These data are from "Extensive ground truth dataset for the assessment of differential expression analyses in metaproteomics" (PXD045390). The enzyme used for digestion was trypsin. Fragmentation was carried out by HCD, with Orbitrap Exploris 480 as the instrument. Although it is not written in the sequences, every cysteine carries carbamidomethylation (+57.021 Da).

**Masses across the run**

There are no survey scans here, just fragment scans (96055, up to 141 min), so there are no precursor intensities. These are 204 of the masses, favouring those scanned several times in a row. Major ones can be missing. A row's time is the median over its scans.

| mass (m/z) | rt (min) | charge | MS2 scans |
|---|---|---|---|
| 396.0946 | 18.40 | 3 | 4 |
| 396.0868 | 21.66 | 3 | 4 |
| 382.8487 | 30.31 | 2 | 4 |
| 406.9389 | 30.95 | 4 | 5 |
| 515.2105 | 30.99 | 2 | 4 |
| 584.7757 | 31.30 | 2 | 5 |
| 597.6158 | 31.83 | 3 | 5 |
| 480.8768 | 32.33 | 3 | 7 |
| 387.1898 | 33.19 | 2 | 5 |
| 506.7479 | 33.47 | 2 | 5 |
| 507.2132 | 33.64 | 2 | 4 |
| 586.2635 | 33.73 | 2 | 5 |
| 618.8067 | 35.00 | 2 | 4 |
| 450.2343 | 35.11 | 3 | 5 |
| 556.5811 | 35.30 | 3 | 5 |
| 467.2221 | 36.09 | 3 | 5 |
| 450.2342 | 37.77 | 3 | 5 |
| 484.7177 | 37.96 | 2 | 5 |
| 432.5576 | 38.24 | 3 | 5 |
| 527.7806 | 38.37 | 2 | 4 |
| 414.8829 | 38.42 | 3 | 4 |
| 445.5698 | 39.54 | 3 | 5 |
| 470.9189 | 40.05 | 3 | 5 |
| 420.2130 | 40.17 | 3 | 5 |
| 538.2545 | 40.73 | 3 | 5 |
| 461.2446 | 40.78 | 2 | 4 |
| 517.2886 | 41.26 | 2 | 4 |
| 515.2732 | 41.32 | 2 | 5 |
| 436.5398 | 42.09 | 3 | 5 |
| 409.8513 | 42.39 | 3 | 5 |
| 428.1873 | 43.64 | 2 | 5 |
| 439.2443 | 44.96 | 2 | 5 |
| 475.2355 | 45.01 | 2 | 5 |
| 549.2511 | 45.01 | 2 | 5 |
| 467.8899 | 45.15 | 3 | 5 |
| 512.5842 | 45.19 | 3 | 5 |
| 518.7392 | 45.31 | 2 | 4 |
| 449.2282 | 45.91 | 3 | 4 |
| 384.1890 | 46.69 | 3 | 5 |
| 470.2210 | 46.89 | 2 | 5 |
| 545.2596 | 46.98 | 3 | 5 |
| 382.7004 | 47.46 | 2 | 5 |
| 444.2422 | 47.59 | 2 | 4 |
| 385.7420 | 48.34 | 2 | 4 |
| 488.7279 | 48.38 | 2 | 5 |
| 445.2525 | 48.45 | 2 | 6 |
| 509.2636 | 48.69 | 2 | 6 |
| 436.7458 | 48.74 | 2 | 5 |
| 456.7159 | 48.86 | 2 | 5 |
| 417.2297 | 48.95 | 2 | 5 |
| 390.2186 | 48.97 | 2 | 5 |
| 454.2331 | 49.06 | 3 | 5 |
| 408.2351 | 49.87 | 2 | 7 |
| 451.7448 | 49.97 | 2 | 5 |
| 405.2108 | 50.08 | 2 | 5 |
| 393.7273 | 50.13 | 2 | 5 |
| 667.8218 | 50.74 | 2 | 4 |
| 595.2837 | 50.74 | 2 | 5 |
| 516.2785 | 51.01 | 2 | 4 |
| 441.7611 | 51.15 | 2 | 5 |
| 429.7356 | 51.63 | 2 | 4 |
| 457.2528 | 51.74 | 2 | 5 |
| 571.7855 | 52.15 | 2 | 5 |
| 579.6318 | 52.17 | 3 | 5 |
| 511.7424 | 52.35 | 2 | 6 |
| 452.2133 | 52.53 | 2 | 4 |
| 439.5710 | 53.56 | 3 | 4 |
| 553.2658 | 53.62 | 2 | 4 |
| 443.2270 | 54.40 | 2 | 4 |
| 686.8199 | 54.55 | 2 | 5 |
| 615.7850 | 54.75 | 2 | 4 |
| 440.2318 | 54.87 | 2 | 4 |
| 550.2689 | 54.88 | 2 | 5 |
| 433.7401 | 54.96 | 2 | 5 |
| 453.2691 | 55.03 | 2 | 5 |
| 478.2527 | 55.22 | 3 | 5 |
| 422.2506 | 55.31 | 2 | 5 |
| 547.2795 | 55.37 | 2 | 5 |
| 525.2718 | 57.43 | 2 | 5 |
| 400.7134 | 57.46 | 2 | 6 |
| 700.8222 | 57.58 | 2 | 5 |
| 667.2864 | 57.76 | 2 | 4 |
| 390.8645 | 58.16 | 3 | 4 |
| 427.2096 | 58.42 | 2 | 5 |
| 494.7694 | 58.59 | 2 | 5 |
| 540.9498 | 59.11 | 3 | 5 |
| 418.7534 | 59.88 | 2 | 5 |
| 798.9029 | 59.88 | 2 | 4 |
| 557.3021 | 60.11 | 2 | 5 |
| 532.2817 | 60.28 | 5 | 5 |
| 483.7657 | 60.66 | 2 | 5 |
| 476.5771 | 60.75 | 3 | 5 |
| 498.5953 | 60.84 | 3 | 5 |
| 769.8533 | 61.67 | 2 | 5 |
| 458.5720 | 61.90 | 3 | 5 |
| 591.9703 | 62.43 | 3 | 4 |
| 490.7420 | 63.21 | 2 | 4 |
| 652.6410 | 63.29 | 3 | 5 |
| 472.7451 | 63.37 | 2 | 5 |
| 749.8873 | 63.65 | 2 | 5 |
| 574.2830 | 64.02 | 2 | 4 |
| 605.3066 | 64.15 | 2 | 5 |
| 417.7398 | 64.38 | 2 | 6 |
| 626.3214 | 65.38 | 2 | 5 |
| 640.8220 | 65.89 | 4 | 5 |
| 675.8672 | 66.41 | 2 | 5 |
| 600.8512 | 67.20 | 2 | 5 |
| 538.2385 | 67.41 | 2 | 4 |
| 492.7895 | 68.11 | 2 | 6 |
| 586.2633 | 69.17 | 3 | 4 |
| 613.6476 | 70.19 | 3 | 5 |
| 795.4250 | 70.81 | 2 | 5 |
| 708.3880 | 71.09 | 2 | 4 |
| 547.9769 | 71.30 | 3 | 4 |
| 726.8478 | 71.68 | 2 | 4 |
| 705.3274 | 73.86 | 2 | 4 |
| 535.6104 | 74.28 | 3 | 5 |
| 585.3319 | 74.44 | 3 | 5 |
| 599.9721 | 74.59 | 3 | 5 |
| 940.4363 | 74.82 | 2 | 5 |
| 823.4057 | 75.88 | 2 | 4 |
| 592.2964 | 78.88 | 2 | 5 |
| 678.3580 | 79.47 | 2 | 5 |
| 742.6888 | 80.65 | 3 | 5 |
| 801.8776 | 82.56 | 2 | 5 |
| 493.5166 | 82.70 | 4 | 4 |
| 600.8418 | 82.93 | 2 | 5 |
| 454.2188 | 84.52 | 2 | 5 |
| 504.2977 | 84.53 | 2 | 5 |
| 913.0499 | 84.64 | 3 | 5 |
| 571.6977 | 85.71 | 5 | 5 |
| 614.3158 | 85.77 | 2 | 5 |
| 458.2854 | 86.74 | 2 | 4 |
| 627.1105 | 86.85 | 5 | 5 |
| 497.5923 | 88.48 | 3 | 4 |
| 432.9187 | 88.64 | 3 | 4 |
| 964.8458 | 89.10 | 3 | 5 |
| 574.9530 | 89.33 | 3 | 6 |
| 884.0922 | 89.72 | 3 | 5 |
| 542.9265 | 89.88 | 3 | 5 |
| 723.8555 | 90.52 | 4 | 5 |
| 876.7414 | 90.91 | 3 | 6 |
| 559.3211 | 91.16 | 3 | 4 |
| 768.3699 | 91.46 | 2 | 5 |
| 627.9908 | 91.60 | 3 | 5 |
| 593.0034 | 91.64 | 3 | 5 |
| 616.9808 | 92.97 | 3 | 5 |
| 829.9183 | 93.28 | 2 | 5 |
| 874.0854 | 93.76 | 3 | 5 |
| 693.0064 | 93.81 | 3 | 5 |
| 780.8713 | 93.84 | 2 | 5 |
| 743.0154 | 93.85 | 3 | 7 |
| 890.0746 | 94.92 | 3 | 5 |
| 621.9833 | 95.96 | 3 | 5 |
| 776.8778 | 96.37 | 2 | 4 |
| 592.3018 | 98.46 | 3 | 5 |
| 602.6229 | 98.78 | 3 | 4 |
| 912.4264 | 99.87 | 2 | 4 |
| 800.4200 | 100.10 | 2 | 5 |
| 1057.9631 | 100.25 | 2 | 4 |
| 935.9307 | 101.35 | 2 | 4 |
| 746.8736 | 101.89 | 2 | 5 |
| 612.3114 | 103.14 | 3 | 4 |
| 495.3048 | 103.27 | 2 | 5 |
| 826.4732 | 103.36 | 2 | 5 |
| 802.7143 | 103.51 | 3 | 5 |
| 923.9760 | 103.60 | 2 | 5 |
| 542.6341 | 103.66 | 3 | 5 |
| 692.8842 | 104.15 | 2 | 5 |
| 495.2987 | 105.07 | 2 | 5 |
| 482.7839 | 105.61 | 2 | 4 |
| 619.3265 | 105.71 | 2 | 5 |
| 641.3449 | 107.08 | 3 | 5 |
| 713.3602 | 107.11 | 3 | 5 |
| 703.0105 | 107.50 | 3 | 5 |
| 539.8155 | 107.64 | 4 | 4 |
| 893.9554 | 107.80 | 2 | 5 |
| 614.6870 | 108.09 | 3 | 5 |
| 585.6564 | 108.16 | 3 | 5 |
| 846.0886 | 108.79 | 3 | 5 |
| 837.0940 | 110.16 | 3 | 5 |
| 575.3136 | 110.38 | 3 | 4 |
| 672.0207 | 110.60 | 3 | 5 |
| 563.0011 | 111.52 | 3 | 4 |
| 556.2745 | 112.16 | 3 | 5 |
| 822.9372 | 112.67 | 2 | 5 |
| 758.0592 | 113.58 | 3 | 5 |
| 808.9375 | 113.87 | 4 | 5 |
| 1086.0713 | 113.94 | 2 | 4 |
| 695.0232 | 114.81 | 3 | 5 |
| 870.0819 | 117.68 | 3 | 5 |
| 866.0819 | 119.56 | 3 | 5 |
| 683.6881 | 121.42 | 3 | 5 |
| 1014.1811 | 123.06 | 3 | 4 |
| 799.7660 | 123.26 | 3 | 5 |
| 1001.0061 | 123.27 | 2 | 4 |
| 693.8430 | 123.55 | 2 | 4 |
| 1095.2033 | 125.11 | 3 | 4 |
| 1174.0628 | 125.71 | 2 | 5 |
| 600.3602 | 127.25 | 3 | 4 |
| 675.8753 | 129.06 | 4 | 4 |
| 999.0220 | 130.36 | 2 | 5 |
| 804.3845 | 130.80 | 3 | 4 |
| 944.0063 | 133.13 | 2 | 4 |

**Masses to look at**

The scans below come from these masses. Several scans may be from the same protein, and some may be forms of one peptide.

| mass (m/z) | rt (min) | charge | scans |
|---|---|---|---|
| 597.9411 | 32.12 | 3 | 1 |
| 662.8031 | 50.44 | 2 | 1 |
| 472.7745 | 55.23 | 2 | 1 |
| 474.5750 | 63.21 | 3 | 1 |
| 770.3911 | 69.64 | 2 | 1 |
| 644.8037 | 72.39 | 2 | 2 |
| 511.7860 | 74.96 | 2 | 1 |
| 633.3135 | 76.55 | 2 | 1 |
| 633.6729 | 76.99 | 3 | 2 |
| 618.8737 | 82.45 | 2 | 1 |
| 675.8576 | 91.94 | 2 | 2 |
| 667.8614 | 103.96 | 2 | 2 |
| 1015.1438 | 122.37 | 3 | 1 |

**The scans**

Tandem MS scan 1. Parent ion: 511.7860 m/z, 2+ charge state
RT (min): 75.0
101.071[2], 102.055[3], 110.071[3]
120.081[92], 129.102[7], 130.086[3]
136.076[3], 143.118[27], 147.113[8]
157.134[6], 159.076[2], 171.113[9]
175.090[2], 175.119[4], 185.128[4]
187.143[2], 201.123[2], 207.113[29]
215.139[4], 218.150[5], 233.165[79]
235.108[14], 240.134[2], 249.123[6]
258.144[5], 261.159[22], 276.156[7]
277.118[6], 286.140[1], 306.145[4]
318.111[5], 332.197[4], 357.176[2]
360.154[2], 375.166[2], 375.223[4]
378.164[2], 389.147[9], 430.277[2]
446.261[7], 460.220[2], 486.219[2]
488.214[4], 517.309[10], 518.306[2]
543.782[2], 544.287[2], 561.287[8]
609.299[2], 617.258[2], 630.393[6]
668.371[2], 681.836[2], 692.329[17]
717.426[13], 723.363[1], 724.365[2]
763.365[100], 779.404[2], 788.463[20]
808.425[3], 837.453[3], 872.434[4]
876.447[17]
Candidates, best first:
- SFASISAIAR	probable
From: Carrier domain-containing protein (RL4597, Q1MAF8, Rhizobium johnstonii)
Peak identities:
175.119,y1 +R
430.277,y4 +AIA
517.309,y5 +S
630.393,y6 +I
717.426,y7 +S
788.463,y8 +A
235.108,b2 +SF
306.145,b3 +A
375.166,b4-H2O
207.113,a2
120.081,immonium F
Probable second peptide in the scan: FLAMDAVEK [z=2] - y1 147.113, b2 261.159, y2 276.156, b3 332.197, y3 375.223, y4 446.261, y5 561.287, y6 692.329, y7 763.365, y8 876.447

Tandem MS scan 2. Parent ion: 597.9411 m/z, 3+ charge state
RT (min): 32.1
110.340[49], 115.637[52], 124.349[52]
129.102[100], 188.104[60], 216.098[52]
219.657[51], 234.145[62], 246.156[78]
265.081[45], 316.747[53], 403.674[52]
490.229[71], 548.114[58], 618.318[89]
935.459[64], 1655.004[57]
Candidates, best first:
- NTCRPM[+15.9949]TPAEKDEAR	likely
From: Conserved hypothetical exported protein (RL1051, Q1MKF7, Rhizobium johnstonii), if the peptide is right
Peak identities:
246.156,y2 +AR
188.104,y3²⁺ +E
490.229,y4 +D
618.318,y5 +K
216.098,b2 +NT

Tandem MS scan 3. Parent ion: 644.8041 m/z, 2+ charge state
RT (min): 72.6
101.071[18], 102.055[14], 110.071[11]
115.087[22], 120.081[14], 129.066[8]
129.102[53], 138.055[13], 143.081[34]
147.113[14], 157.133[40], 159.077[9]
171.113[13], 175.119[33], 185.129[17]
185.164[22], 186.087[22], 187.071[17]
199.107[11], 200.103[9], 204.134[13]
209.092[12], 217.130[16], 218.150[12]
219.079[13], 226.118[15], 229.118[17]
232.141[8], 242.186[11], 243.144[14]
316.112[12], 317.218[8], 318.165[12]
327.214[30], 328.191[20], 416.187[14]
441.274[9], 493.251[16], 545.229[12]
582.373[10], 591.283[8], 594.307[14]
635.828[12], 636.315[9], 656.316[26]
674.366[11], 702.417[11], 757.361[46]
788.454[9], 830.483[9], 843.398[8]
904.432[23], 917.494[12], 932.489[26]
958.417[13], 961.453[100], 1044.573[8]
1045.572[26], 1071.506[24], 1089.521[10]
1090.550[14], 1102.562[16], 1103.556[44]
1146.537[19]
Candidates, best first:
- AAGQGFTYNFGR	confident
From: Transmembrane MFS family sugar transport protein (RL2445, Q1MGI4, Rhizobium johnstonii)
Peak identities:
175.119,y1 +R
232.141,y2 +G
493.251,y4 +NF
656.316,y5 +Y
757.361,y6 +T
904.432,y7 +F
961.453,y8 +G
1089.521,y9 +Q
1146.537,y10 +G
143.081,b2 +AA
200.103,b3 +G
1071.506,y9-H2O
115.087,a2
101.071,immonium Q
120.081,immonium F

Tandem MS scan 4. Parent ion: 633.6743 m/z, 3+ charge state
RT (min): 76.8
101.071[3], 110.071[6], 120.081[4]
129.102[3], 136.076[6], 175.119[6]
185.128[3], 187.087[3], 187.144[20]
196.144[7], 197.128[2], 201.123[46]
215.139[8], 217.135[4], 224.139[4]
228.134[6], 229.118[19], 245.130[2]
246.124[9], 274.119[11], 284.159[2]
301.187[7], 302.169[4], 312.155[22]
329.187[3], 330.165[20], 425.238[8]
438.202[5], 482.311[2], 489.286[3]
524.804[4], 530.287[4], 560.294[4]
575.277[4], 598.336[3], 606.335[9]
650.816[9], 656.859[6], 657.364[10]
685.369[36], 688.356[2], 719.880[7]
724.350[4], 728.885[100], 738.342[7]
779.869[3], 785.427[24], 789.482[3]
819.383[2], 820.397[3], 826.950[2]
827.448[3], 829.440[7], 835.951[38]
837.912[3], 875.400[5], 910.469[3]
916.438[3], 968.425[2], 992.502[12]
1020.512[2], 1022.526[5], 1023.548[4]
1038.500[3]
Candidates, best first:
- DITISGTYAGNPARPLPR	confident
From: Acetyltransferase (RL0823, Q7WYQ8, Rhizobium johnstonii)
Peak identities:
175.119,y1 +R
482.311,y4 +PLP
489.286,y9²⁺
524.804,y10²⁺ +A
606.335,y11²⁺ +Y
656.859,y12²⁺ +T
685.369,y13²⁺ +G
728.885,y14²⁺ +S
785.427,y15²⁺ +I
835.951,y16²⁺ +T
229.118,b2 +DI
330.165,b3 +T
530.287,b5 +IS
688.356,b7 +GT
719.880,y14-H2O²⁺
826.950,y16-H2O²⁺
312.155,b3-H2O
425.238,b4-H2O
201.123,a2
302.169,a3
187.144,internal-IT-CO
197.128,internal-IT-H2O
215.139,internal-IT
136.076,immonium Y
657.364,y12²⁺+i
827.448,y16-H2O²⁺+i

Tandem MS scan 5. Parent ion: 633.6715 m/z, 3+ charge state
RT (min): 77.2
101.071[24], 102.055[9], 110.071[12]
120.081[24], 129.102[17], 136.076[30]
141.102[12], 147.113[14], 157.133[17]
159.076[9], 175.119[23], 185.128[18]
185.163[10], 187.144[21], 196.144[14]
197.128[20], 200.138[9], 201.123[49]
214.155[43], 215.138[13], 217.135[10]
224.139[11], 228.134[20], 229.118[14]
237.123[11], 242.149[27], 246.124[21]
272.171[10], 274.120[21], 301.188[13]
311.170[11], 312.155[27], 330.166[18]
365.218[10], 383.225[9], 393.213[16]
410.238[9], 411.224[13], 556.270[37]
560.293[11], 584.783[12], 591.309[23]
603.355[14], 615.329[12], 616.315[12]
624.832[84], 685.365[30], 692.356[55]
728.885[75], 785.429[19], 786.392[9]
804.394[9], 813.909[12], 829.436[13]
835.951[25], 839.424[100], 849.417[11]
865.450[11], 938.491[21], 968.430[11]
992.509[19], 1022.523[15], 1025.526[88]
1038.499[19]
Same precursor as scan 4 and at about the same time. Shared peaks include that scan's b2, b3, y1, y13²⁺, y14²⁺, y15²⁺ and y16²⁺.
Candidates, best first:
- DITISGTYAGNPARPLPR	likely
- DLTISNIERQNVLNNR	unlikely
From: Acetyltransferase (RL0823, Q7WYQ8, Rhizobium johnstonii), if the peptide is right
Peak identities, assuming the first:
175.119,y1 +R
272.171,y2 +P
685.365,y13²⁺
728.885,y14²⁺ +S
785.429,y15²⁺ +I
835.951,y16²⁺ +T
229.118,b2 +DI
330.166,b3 +T
312.155,b3-H2O
201.123,a2
136.076,immonium Y
Probable second peptide in the scan: QLSVFTSEVTR [z=2] - b2 242.149, y5 591.309, y6 692.356, y7 839.424, y8 938.491, y9 1025.526

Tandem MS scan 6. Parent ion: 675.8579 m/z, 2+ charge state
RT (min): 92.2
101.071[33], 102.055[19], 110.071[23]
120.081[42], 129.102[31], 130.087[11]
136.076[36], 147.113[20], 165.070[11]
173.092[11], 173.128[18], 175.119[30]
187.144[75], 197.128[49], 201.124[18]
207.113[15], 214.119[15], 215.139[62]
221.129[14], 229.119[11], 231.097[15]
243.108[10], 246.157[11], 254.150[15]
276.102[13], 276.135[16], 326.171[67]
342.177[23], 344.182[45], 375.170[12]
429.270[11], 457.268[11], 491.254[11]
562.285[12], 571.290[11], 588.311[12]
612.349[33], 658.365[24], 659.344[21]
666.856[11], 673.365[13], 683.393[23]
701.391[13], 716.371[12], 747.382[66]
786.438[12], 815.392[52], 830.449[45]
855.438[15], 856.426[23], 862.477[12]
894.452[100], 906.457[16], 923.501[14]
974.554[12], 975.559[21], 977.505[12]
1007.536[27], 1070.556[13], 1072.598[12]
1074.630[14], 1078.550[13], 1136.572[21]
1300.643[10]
Candidates, best first:
- ITEIFAPSM[+15.9949]LGR	probable
From: Transmembrane MFS family sugar transport protein (RL2445, Q1MGI4, Rhizobium johnstonii)
Peak identities:
175.119,y1 +R
747.382,y7
894.452,y8 +F
1007.536,y9 +I
1136.572,y10 +E
215.139,b2 +IT
344.182,b3 +E
457.268,b4 +I
612.349,y6-CH4SO
830.449,y8-CH4SO
197.128,b2-H2O
326.171,b3-H2O
187.144,a2
429.270,a4
666.856,p-H2O²⁺
231.097,internal-TE
491.254,internal-TEIF
102.055,immonium E
120.081,immonium F

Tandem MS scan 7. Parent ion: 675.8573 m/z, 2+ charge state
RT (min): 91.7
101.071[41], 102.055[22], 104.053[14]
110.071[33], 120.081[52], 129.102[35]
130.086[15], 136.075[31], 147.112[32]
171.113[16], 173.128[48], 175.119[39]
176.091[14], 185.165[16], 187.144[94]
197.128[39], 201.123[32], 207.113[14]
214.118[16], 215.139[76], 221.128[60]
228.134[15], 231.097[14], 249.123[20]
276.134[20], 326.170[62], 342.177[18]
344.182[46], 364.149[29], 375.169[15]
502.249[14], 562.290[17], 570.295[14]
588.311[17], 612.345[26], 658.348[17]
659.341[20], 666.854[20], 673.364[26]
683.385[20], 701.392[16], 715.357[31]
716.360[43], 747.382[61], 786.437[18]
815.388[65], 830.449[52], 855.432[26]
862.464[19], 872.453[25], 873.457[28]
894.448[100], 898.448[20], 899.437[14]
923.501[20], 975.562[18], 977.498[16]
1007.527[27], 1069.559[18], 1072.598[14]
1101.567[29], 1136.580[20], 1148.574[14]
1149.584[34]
Same precursor as scan 6 and at about the same time. The peaks in common include that scan's b2, b3, y1, y7, y8, y9 and y10.
Candidates, best first:
- ITEIFAPSM[+15.9949]LGR	probable
From: Transmembrane MFS family sugar transport protein (RL2445, Q1MGI4, Rhizobium johnstonii)
Peak identities:
175.119,y1 +R
747.382,y7
894.448,y8 +F
1007.527,y9 +I
1136.580,y10 +E
215.139,b2 +IT
344.182,b3 +E
612.345,y6-CH4SO
683.385,y7-CH4SO
830.449,y8-CH4SO
197.128,b2-H2O
326.170,b3-H2O
1101.567,b10-H2O
187.144,a2
666.854,p-H2O²⁺
102.055,immonium E
104.053,immonium M
120.081,immonium F

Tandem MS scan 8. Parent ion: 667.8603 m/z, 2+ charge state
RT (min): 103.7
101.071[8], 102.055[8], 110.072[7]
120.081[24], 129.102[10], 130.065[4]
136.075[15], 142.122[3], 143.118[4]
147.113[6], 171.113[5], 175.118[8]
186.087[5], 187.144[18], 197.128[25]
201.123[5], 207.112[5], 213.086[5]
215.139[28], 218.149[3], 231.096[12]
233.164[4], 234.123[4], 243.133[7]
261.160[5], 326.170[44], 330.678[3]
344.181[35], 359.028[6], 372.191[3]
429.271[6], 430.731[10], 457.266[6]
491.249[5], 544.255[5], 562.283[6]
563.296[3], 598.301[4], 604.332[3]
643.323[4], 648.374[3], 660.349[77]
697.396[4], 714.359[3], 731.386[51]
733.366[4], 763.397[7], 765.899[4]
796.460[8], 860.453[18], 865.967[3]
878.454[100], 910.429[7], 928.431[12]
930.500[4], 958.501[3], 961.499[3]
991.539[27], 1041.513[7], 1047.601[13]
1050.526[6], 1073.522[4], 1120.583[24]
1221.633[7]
Candidates, best first:
- ITEIFAPAM[+15.9949]LGR	probable
Peak identities:
175.118,y1 +R
563.296,y5
660.349,y6 +P
330.678,y6²⁺
731.386,y7 +A
878.454,y8 +F
991.539,y9 +I
1120.583,y10 +E
1221.633,y11 +T
215.139,b2 +IT
344.181,b3 +E
457.266,b4 +I
604.332,b5 +F
643.323,y6-NH3
714.359,y7-NH3
197.128,b2-H2O
326.170,b3-H2O
187.144,a2
429.271,a4
143.118,internal-LG-CO
171.113,internal-LG
213.086,internal-TE-H2O
231.096,internal-TE
233.164,internal-IF-CO
243.133,internal-EI
261.160,internal-IF
491.249,internal-TEIF
102.055,immonium E
120.081,immonium F

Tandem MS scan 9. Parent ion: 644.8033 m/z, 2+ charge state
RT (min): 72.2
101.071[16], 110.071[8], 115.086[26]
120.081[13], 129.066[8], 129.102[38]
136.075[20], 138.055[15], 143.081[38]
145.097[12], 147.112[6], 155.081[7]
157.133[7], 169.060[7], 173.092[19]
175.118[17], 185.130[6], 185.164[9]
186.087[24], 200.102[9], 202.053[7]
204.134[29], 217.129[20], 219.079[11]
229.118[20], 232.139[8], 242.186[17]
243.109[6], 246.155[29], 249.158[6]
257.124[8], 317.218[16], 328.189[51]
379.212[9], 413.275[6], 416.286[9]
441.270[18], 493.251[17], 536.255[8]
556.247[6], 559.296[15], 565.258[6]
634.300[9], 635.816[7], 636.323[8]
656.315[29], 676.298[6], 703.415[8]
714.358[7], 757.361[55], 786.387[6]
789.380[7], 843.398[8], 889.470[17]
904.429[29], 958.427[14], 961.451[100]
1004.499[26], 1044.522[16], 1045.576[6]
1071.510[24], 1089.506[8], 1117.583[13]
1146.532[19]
The same precursor as scan 3 and at about the same time. Shared peaks include scan 3's y2, y4, y5, y6, y7, y8, y9 and y10.
Candidates, best first:
- AAGQGFTYNFGR	confident
From: Transmembrane MFS family sugar transport protein (RL2445, Q1MGI4, Rhizobium johnstonii)
Peak identities:
175.118,y1 +R
232.139,y2 +G
379.212,y3 +F
493.251,y4 +N
656.315,y5 +Y
757.361,y6 +T
904.429,y7 +F
961.451,y8 +G
1089.506,y9 +Q
1146.532,y10 +G
143.081,b2 +AA
200.102,b3 +G
536.255,y9-H2O²⁺
565.258,y10-NH3²⁺
115.086,a2
129.066,internal-AG
186.087,internal-GQ
243.109,internal-GQG
257.124,internal-AGQ
101.071,immonium Q
120.081,immonium F
136.075,immonium Y

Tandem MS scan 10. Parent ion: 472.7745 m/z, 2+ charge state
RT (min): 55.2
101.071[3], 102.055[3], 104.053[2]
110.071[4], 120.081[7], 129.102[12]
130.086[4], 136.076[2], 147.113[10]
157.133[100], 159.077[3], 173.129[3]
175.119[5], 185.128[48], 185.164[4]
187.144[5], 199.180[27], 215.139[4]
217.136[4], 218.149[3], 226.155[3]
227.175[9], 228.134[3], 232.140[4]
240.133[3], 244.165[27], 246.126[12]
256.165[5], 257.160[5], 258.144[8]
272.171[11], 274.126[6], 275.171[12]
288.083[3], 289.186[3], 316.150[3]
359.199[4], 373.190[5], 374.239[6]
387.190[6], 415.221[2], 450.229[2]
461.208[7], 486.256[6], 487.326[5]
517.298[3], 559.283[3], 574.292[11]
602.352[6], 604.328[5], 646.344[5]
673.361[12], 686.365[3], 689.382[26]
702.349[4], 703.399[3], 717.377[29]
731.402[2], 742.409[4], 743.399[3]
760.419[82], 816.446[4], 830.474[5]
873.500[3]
Candidates, best first:
- ALASDLVQK	confident
From: Conserved hypothetical exported protein (RL1051, Q1MKF7, Rhizobium johnstonii)
Peak identities:
147.113,y1 +K
275.171,y2 +Q
374.239,y3 +V
487.326,y4 +L
244.165,y4²⁺
602.352,y5 +D
689.382,y6 +S
760.419,y7 +A
873.500,y8 +L
185.128,b2 +AL
256.165,b3 +A
129.102,y1-H2O
130.086,y1-NH3
257.160,y2-H2O
258.144,y2-NH3
742.409,y7-H2O
743.399,y7-NH3
157.133,a2
159.077,internal-AS
228.134,internal-VQ
316.150,internal-SDL
387.190,internal-LASD
415.221,internal-SDLV
101.071,immonium Q
Probable second peptide in the scan: CLVIGGDGR [z=2] - y1 175.119, y2 232.140, b3 373.190, y5 461.208, y6 574.292, y7 673.361

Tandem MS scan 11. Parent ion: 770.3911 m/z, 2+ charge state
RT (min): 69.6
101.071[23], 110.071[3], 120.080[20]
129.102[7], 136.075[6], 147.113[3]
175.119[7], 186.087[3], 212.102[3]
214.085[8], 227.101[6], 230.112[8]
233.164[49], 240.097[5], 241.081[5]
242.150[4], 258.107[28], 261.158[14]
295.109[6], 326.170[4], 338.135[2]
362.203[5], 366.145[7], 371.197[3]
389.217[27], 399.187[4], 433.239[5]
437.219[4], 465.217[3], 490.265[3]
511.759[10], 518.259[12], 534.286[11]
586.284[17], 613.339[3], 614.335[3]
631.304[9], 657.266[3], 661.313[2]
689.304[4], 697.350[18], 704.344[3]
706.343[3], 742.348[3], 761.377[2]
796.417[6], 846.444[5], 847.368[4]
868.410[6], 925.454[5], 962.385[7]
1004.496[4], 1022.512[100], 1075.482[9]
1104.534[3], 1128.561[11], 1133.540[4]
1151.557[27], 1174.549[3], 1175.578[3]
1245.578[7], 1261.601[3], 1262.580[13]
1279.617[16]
Candidates, best first:
- FIQEPEVYTASQK	confident
From: Transmembrane MFS family sugar transport protein (RL2445, Q1MGI4, Rhizobium johnstonii)
Peak identities:
147.113,y1 +K
362.203,y3 +SQ
433.239,y4 +A
534.286,y5 +T
697.350,y6 +Y
796.417,y7 +V
925.454,y8 +E
1022.512,y9 +P
511.759,y9²⁺
1151.557,y10 +E
1279.617,y11 +Q
261.158,b2 +FI
389.217,b3 +Q
518.259,b4 +E
129.102,y1-H2O
1004.496,y9-H2O
1133.540,y10-H2O
1261.601,y11-H2O
1262.580,y11-NH3
631.304,y11-H2O²⁺
233.164,a2
490.265,a4
761.377,p-H2O²⁺
227.101,internal-EP
230.112,internal-QE-CO
240.097,internal-QE-H2O
242.150,internal-IQ
258.107,internal-QE
326.170,internal-PEV
661.313,internal-PEVYTA
101.071,immonium Q
120.080,immonium F
136.075,immonium Y

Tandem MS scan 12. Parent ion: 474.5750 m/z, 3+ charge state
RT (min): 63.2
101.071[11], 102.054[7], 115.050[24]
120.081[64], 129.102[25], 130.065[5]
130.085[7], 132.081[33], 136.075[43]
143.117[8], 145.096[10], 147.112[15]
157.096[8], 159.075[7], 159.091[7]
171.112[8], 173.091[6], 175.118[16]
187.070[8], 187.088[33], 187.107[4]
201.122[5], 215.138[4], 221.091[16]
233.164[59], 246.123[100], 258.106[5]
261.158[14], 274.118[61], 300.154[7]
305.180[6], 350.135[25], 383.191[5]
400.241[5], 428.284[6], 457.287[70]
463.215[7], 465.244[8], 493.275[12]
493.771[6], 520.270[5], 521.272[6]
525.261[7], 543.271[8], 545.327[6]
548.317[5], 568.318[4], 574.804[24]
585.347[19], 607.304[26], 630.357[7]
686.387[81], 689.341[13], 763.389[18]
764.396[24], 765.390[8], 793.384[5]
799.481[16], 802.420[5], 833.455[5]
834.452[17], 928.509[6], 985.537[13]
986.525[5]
Candidates, best first:
- SWYGELTQPGKR	confident
From: Transmembrane MFS family sugar transport protein (RL2445, Q1MGI4, Rhizobium johnstonii)
Peak identities:
175.118,y1 +R
457.287,y4 +PGK
585.347,y5 +Q
686.387,y6 +T
799.481,y7 +L
400.241,y7²⁺
928.509,y8 +E
985.537,y9 +G
493.275,y9²⁺
574.804,y10²⁺ +Y
274.118,b2 +SW
568.318,y5-NH3
246.123,a2
159.075,internal-GE-CO
187.070,internal-GE
215.138,internal-LT
221.091,internal-YG
300.154,internal-GEL
350.135,internal-YGE
463.215,internal-YGEL
101.071,immonium Q
102.054,immonium E
136.075,immonium Y
159.091,immonium W

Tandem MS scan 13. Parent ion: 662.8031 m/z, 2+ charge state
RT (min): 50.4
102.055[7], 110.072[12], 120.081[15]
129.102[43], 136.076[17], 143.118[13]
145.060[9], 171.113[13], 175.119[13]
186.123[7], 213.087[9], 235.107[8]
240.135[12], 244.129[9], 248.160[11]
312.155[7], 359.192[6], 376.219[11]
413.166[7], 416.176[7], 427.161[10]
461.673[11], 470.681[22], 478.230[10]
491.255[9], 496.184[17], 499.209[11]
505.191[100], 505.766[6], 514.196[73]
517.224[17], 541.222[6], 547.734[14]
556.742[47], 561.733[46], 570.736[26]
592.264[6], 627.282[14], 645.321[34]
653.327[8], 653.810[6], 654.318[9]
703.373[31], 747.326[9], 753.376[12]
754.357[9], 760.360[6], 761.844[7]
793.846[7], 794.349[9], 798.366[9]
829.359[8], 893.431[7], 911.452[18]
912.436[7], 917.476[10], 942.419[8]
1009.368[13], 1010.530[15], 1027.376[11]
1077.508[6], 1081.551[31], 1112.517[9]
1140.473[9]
Candidates, best first: unassigned

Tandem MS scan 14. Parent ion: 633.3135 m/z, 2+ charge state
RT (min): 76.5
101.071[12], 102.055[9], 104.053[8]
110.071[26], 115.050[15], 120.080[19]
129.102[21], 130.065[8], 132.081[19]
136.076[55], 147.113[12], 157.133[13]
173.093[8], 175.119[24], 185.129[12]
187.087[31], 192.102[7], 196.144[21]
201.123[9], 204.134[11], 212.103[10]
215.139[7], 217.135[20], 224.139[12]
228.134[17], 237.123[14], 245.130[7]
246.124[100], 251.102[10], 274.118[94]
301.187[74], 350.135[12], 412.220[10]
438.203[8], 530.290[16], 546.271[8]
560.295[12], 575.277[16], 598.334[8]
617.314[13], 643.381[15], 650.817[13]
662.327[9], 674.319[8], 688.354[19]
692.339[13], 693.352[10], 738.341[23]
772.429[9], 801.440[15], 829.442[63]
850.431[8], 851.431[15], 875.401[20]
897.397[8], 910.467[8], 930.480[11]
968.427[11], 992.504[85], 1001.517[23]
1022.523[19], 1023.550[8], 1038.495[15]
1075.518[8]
Relative to scan 12, this peptide measures about 156.09 Da lighter. Shared peaks include scan 12's b2. Moved by the same mass: that scan's y6 to 530.290 (y5 here), y7 to 643.381 (y6 here), y9 to 829.442 (y8 here).
Candidates, best first:
- SWYGELTQPGK	confident
From: Transmembrane MFS family sugar transport protein (RL2445, Q1MGI4, Rhizobium johnstonii)
Peak identities:
147.113,y1 +K
204.134,y2 +G
301.187,y3 +P
530.290,y5 +TQ
643.381,y6 +L
829.442,y8 +GE
992.504,y9 +Y
274.118,b2 +SW
129.102,y1-H2O
412.220,y4-NH3
246.124,a2
215.139,internal-LT
350.135,internal-YGE
101.071,immonium Q
102.055,immonium E
136.076,immonium Y
Probable second peptide in the scan: YTAELAANWAR [z=2] - y1 175.119, y5 617.314, y6 688.354, y7 801.440, y8 930.480, y9 1001.517

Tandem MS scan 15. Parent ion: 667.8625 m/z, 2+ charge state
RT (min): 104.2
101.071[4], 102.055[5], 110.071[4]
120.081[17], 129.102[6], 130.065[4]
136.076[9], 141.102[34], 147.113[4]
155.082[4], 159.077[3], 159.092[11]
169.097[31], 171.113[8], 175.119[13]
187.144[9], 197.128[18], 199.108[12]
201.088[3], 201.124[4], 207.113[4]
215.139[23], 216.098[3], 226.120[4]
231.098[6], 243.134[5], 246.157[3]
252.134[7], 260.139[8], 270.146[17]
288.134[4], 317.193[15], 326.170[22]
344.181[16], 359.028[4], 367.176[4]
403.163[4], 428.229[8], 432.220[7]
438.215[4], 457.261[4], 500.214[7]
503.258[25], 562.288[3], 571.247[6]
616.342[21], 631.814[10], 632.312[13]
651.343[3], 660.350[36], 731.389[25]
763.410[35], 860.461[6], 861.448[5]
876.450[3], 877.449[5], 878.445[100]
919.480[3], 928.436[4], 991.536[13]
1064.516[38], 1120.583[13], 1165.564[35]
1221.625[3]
Same precursor as scan 8 and at about the same time. Recurring here: scan 8's b4, y1, y6, y7, y8, y9, y10 and y11.
Candidates, best first:
- ITEIFAPAM[+15.9949]LGR	probable
Peak identities:
175.119,y1 +R
660.350,y6
731.389,y7 +A
878.445,y8 +F
991.536,y9 +I
1120.583,y10 +E
1221.625,y11 +T
215.139,b2 +IT
344.181,b3 +E
457.261,b4 +I
197.128,b2-H2O
326.170,b3-H2O
187.144,a2
102.055,immonium E
120.081,immonium F

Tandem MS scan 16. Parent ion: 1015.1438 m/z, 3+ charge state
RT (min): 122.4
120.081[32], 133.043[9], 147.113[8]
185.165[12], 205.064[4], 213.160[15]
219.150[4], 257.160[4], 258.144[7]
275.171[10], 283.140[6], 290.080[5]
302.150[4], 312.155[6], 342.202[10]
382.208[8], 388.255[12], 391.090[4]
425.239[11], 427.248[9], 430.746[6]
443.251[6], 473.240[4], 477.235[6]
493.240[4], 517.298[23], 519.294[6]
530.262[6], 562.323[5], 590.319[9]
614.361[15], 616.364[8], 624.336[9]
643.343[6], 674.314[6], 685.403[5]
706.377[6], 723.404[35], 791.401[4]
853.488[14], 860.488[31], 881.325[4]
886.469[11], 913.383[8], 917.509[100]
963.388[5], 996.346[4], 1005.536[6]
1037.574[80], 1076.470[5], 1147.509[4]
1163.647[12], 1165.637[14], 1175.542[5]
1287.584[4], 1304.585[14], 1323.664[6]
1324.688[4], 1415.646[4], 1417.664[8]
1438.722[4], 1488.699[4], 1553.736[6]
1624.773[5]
Candidates, best first:
- IVEPANVYECELADDCFVGPFVEIQK as its M+2 isotope	confident
From: Acetyltransferase (RL0823, Q7WYQ8, Rhizobium johnstonii)
Peak identities:
147.113,y1 +K
275.171,y2 +Q
388.255,y3 +I
517.298,y4 +E
616.364,y5 +V
860.488,y7 +PF
430.746,y7²⁺
917.509,y8 +G
1163.647,y10 +FV
1323.664,y11 +C
1553.736,y13 +DD
1624.773,y14 +A
213.160,b2 +IV
342.202,b3 +E
624.336,b6 +PAN
723.404,b7 +V
886.469,b8 +Y
1175.542,b10 +EC
1304.585,b11 +E
1417.664,b12 +L
1488.699,b13 +A
257.160,y2-H2O
258.144,y2-NH3
706.377,b7-NH3
185.165,a2
283.140,internal-PAN
290.080,internal-EC
302.150,internal-GPF
382.208,internal-PANV
391.090,internal-DDC
473.240,internal-PFVE
674.314,internal-PANVYE
120.081,immonium F
133.043,immonium C(cam)

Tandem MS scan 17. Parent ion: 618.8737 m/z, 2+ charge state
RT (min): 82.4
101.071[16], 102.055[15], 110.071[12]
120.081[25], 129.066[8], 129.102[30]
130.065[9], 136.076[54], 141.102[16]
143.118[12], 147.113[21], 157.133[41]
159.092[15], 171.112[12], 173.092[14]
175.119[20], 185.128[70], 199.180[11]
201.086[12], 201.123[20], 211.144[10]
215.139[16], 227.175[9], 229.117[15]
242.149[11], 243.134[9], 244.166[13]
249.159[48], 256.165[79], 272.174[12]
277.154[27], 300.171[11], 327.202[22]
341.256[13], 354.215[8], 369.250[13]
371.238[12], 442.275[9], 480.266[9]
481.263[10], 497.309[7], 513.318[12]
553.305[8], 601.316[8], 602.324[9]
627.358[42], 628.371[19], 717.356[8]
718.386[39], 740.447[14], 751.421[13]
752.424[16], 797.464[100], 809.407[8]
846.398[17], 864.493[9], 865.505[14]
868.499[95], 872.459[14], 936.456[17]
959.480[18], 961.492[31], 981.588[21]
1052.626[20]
Candidates, best first:
- LAALAGINAAPVR	confident
From: HipA-like C-terminal domain-containing protein (pRL110192, Q1M6J4, Rhizobium johnstonii)
Peak identities:
175.119,y1 +R
371.238,y3 +PV
442.275,y4 +A
513.318,y5 +A
627.358,y6 +N
740.447,y7 +I
797.464,y8 +G
868.499,y9 +A
981.588,y10 +L
1052.626,y11 +A
185.128,b2 +LA
256.165,b3 +A
369.250,b4 +L
497.309,b6 +AG
354.215,y3-NH3
157.133,a2
341.256,a4
101.071,internal-AG-CO
129.066,internal-AG
143.118,internal-GI-CO
171.112,internal-GI
242.149,internal-LAG
327.202,internal-AALA

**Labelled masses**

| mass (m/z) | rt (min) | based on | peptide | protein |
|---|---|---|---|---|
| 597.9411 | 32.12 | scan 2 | NTCRPM[+15.9949]TPAEKDEAR (uncertain) | Conserved hypothetical exported protein (Q1MKF7), if the peptide is right |
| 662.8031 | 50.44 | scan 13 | unknown | - |
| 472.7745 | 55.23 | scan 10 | ALASDLVQK | Conserved hypothetical exported protein (Q1MKF7) |
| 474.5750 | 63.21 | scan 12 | SWYGELTQPGKR | Transmembrane MFS family sugar transport protein (Q1MGI4) |
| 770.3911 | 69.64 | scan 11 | FIQEPEVYTASQK | Transmembrane MFS family sugar transport protein (Q1MGI4) |
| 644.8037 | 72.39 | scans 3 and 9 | AAGQGFTYNFGR | Transmembrane MFS family sugar transport protein (Q1MGI4) |
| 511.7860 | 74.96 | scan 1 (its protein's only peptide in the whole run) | SFASISAIAR | Carrier domain-containing protein (Q1MAF8) (rests on one peptide) |
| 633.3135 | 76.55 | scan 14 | SWYGELTQPGK | Transmembrane MFS family sugar transport protein (Q1MGI4) |
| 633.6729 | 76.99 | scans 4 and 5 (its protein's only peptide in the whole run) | DITISGTYAGNPARPLPR | Acetyltransferase (Q7WYQ8) (rests on one peptide) |
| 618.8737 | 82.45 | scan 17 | LAALAGINAAPVR | HipA-like C-terminal domain-containing protein (Q1M6J4) |
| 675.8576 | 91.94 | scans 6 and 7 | ITEIFAPSM[+15.9949]LGR | Transmembrane MFS family sugar transport protein (Q1MGI4) |
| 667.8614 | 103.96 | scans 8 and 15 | ITEIFAPAM[+15.9949]LGR | - |
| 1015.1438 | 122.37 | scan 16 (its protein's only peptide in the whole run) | IVEPANVYECELADDCFVGPFVEIQK as its M+2 isotope | Acetyltransferase (Q7WYQ8) (rests on one peptide) |

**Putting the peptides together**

- Scans 3, 6, 7, 9, 11, 12 and 14: 5 peptides of Transmembrane MFS family sugar transport protein (RL2445, Q1MGI4, Rhizobium johnstonii). These scans cover residues 15-26, 203-215, 226-237 and 361-372 of its 424 residues.
- Scans 4 and 16: 2 peptides of Acetyltransferase (RL0823, Q7WYQ8, Rhizobium johnstonii). These scans cover residues 24-49 and 138-155 of its 161 residues. Scan 5 may belong here too.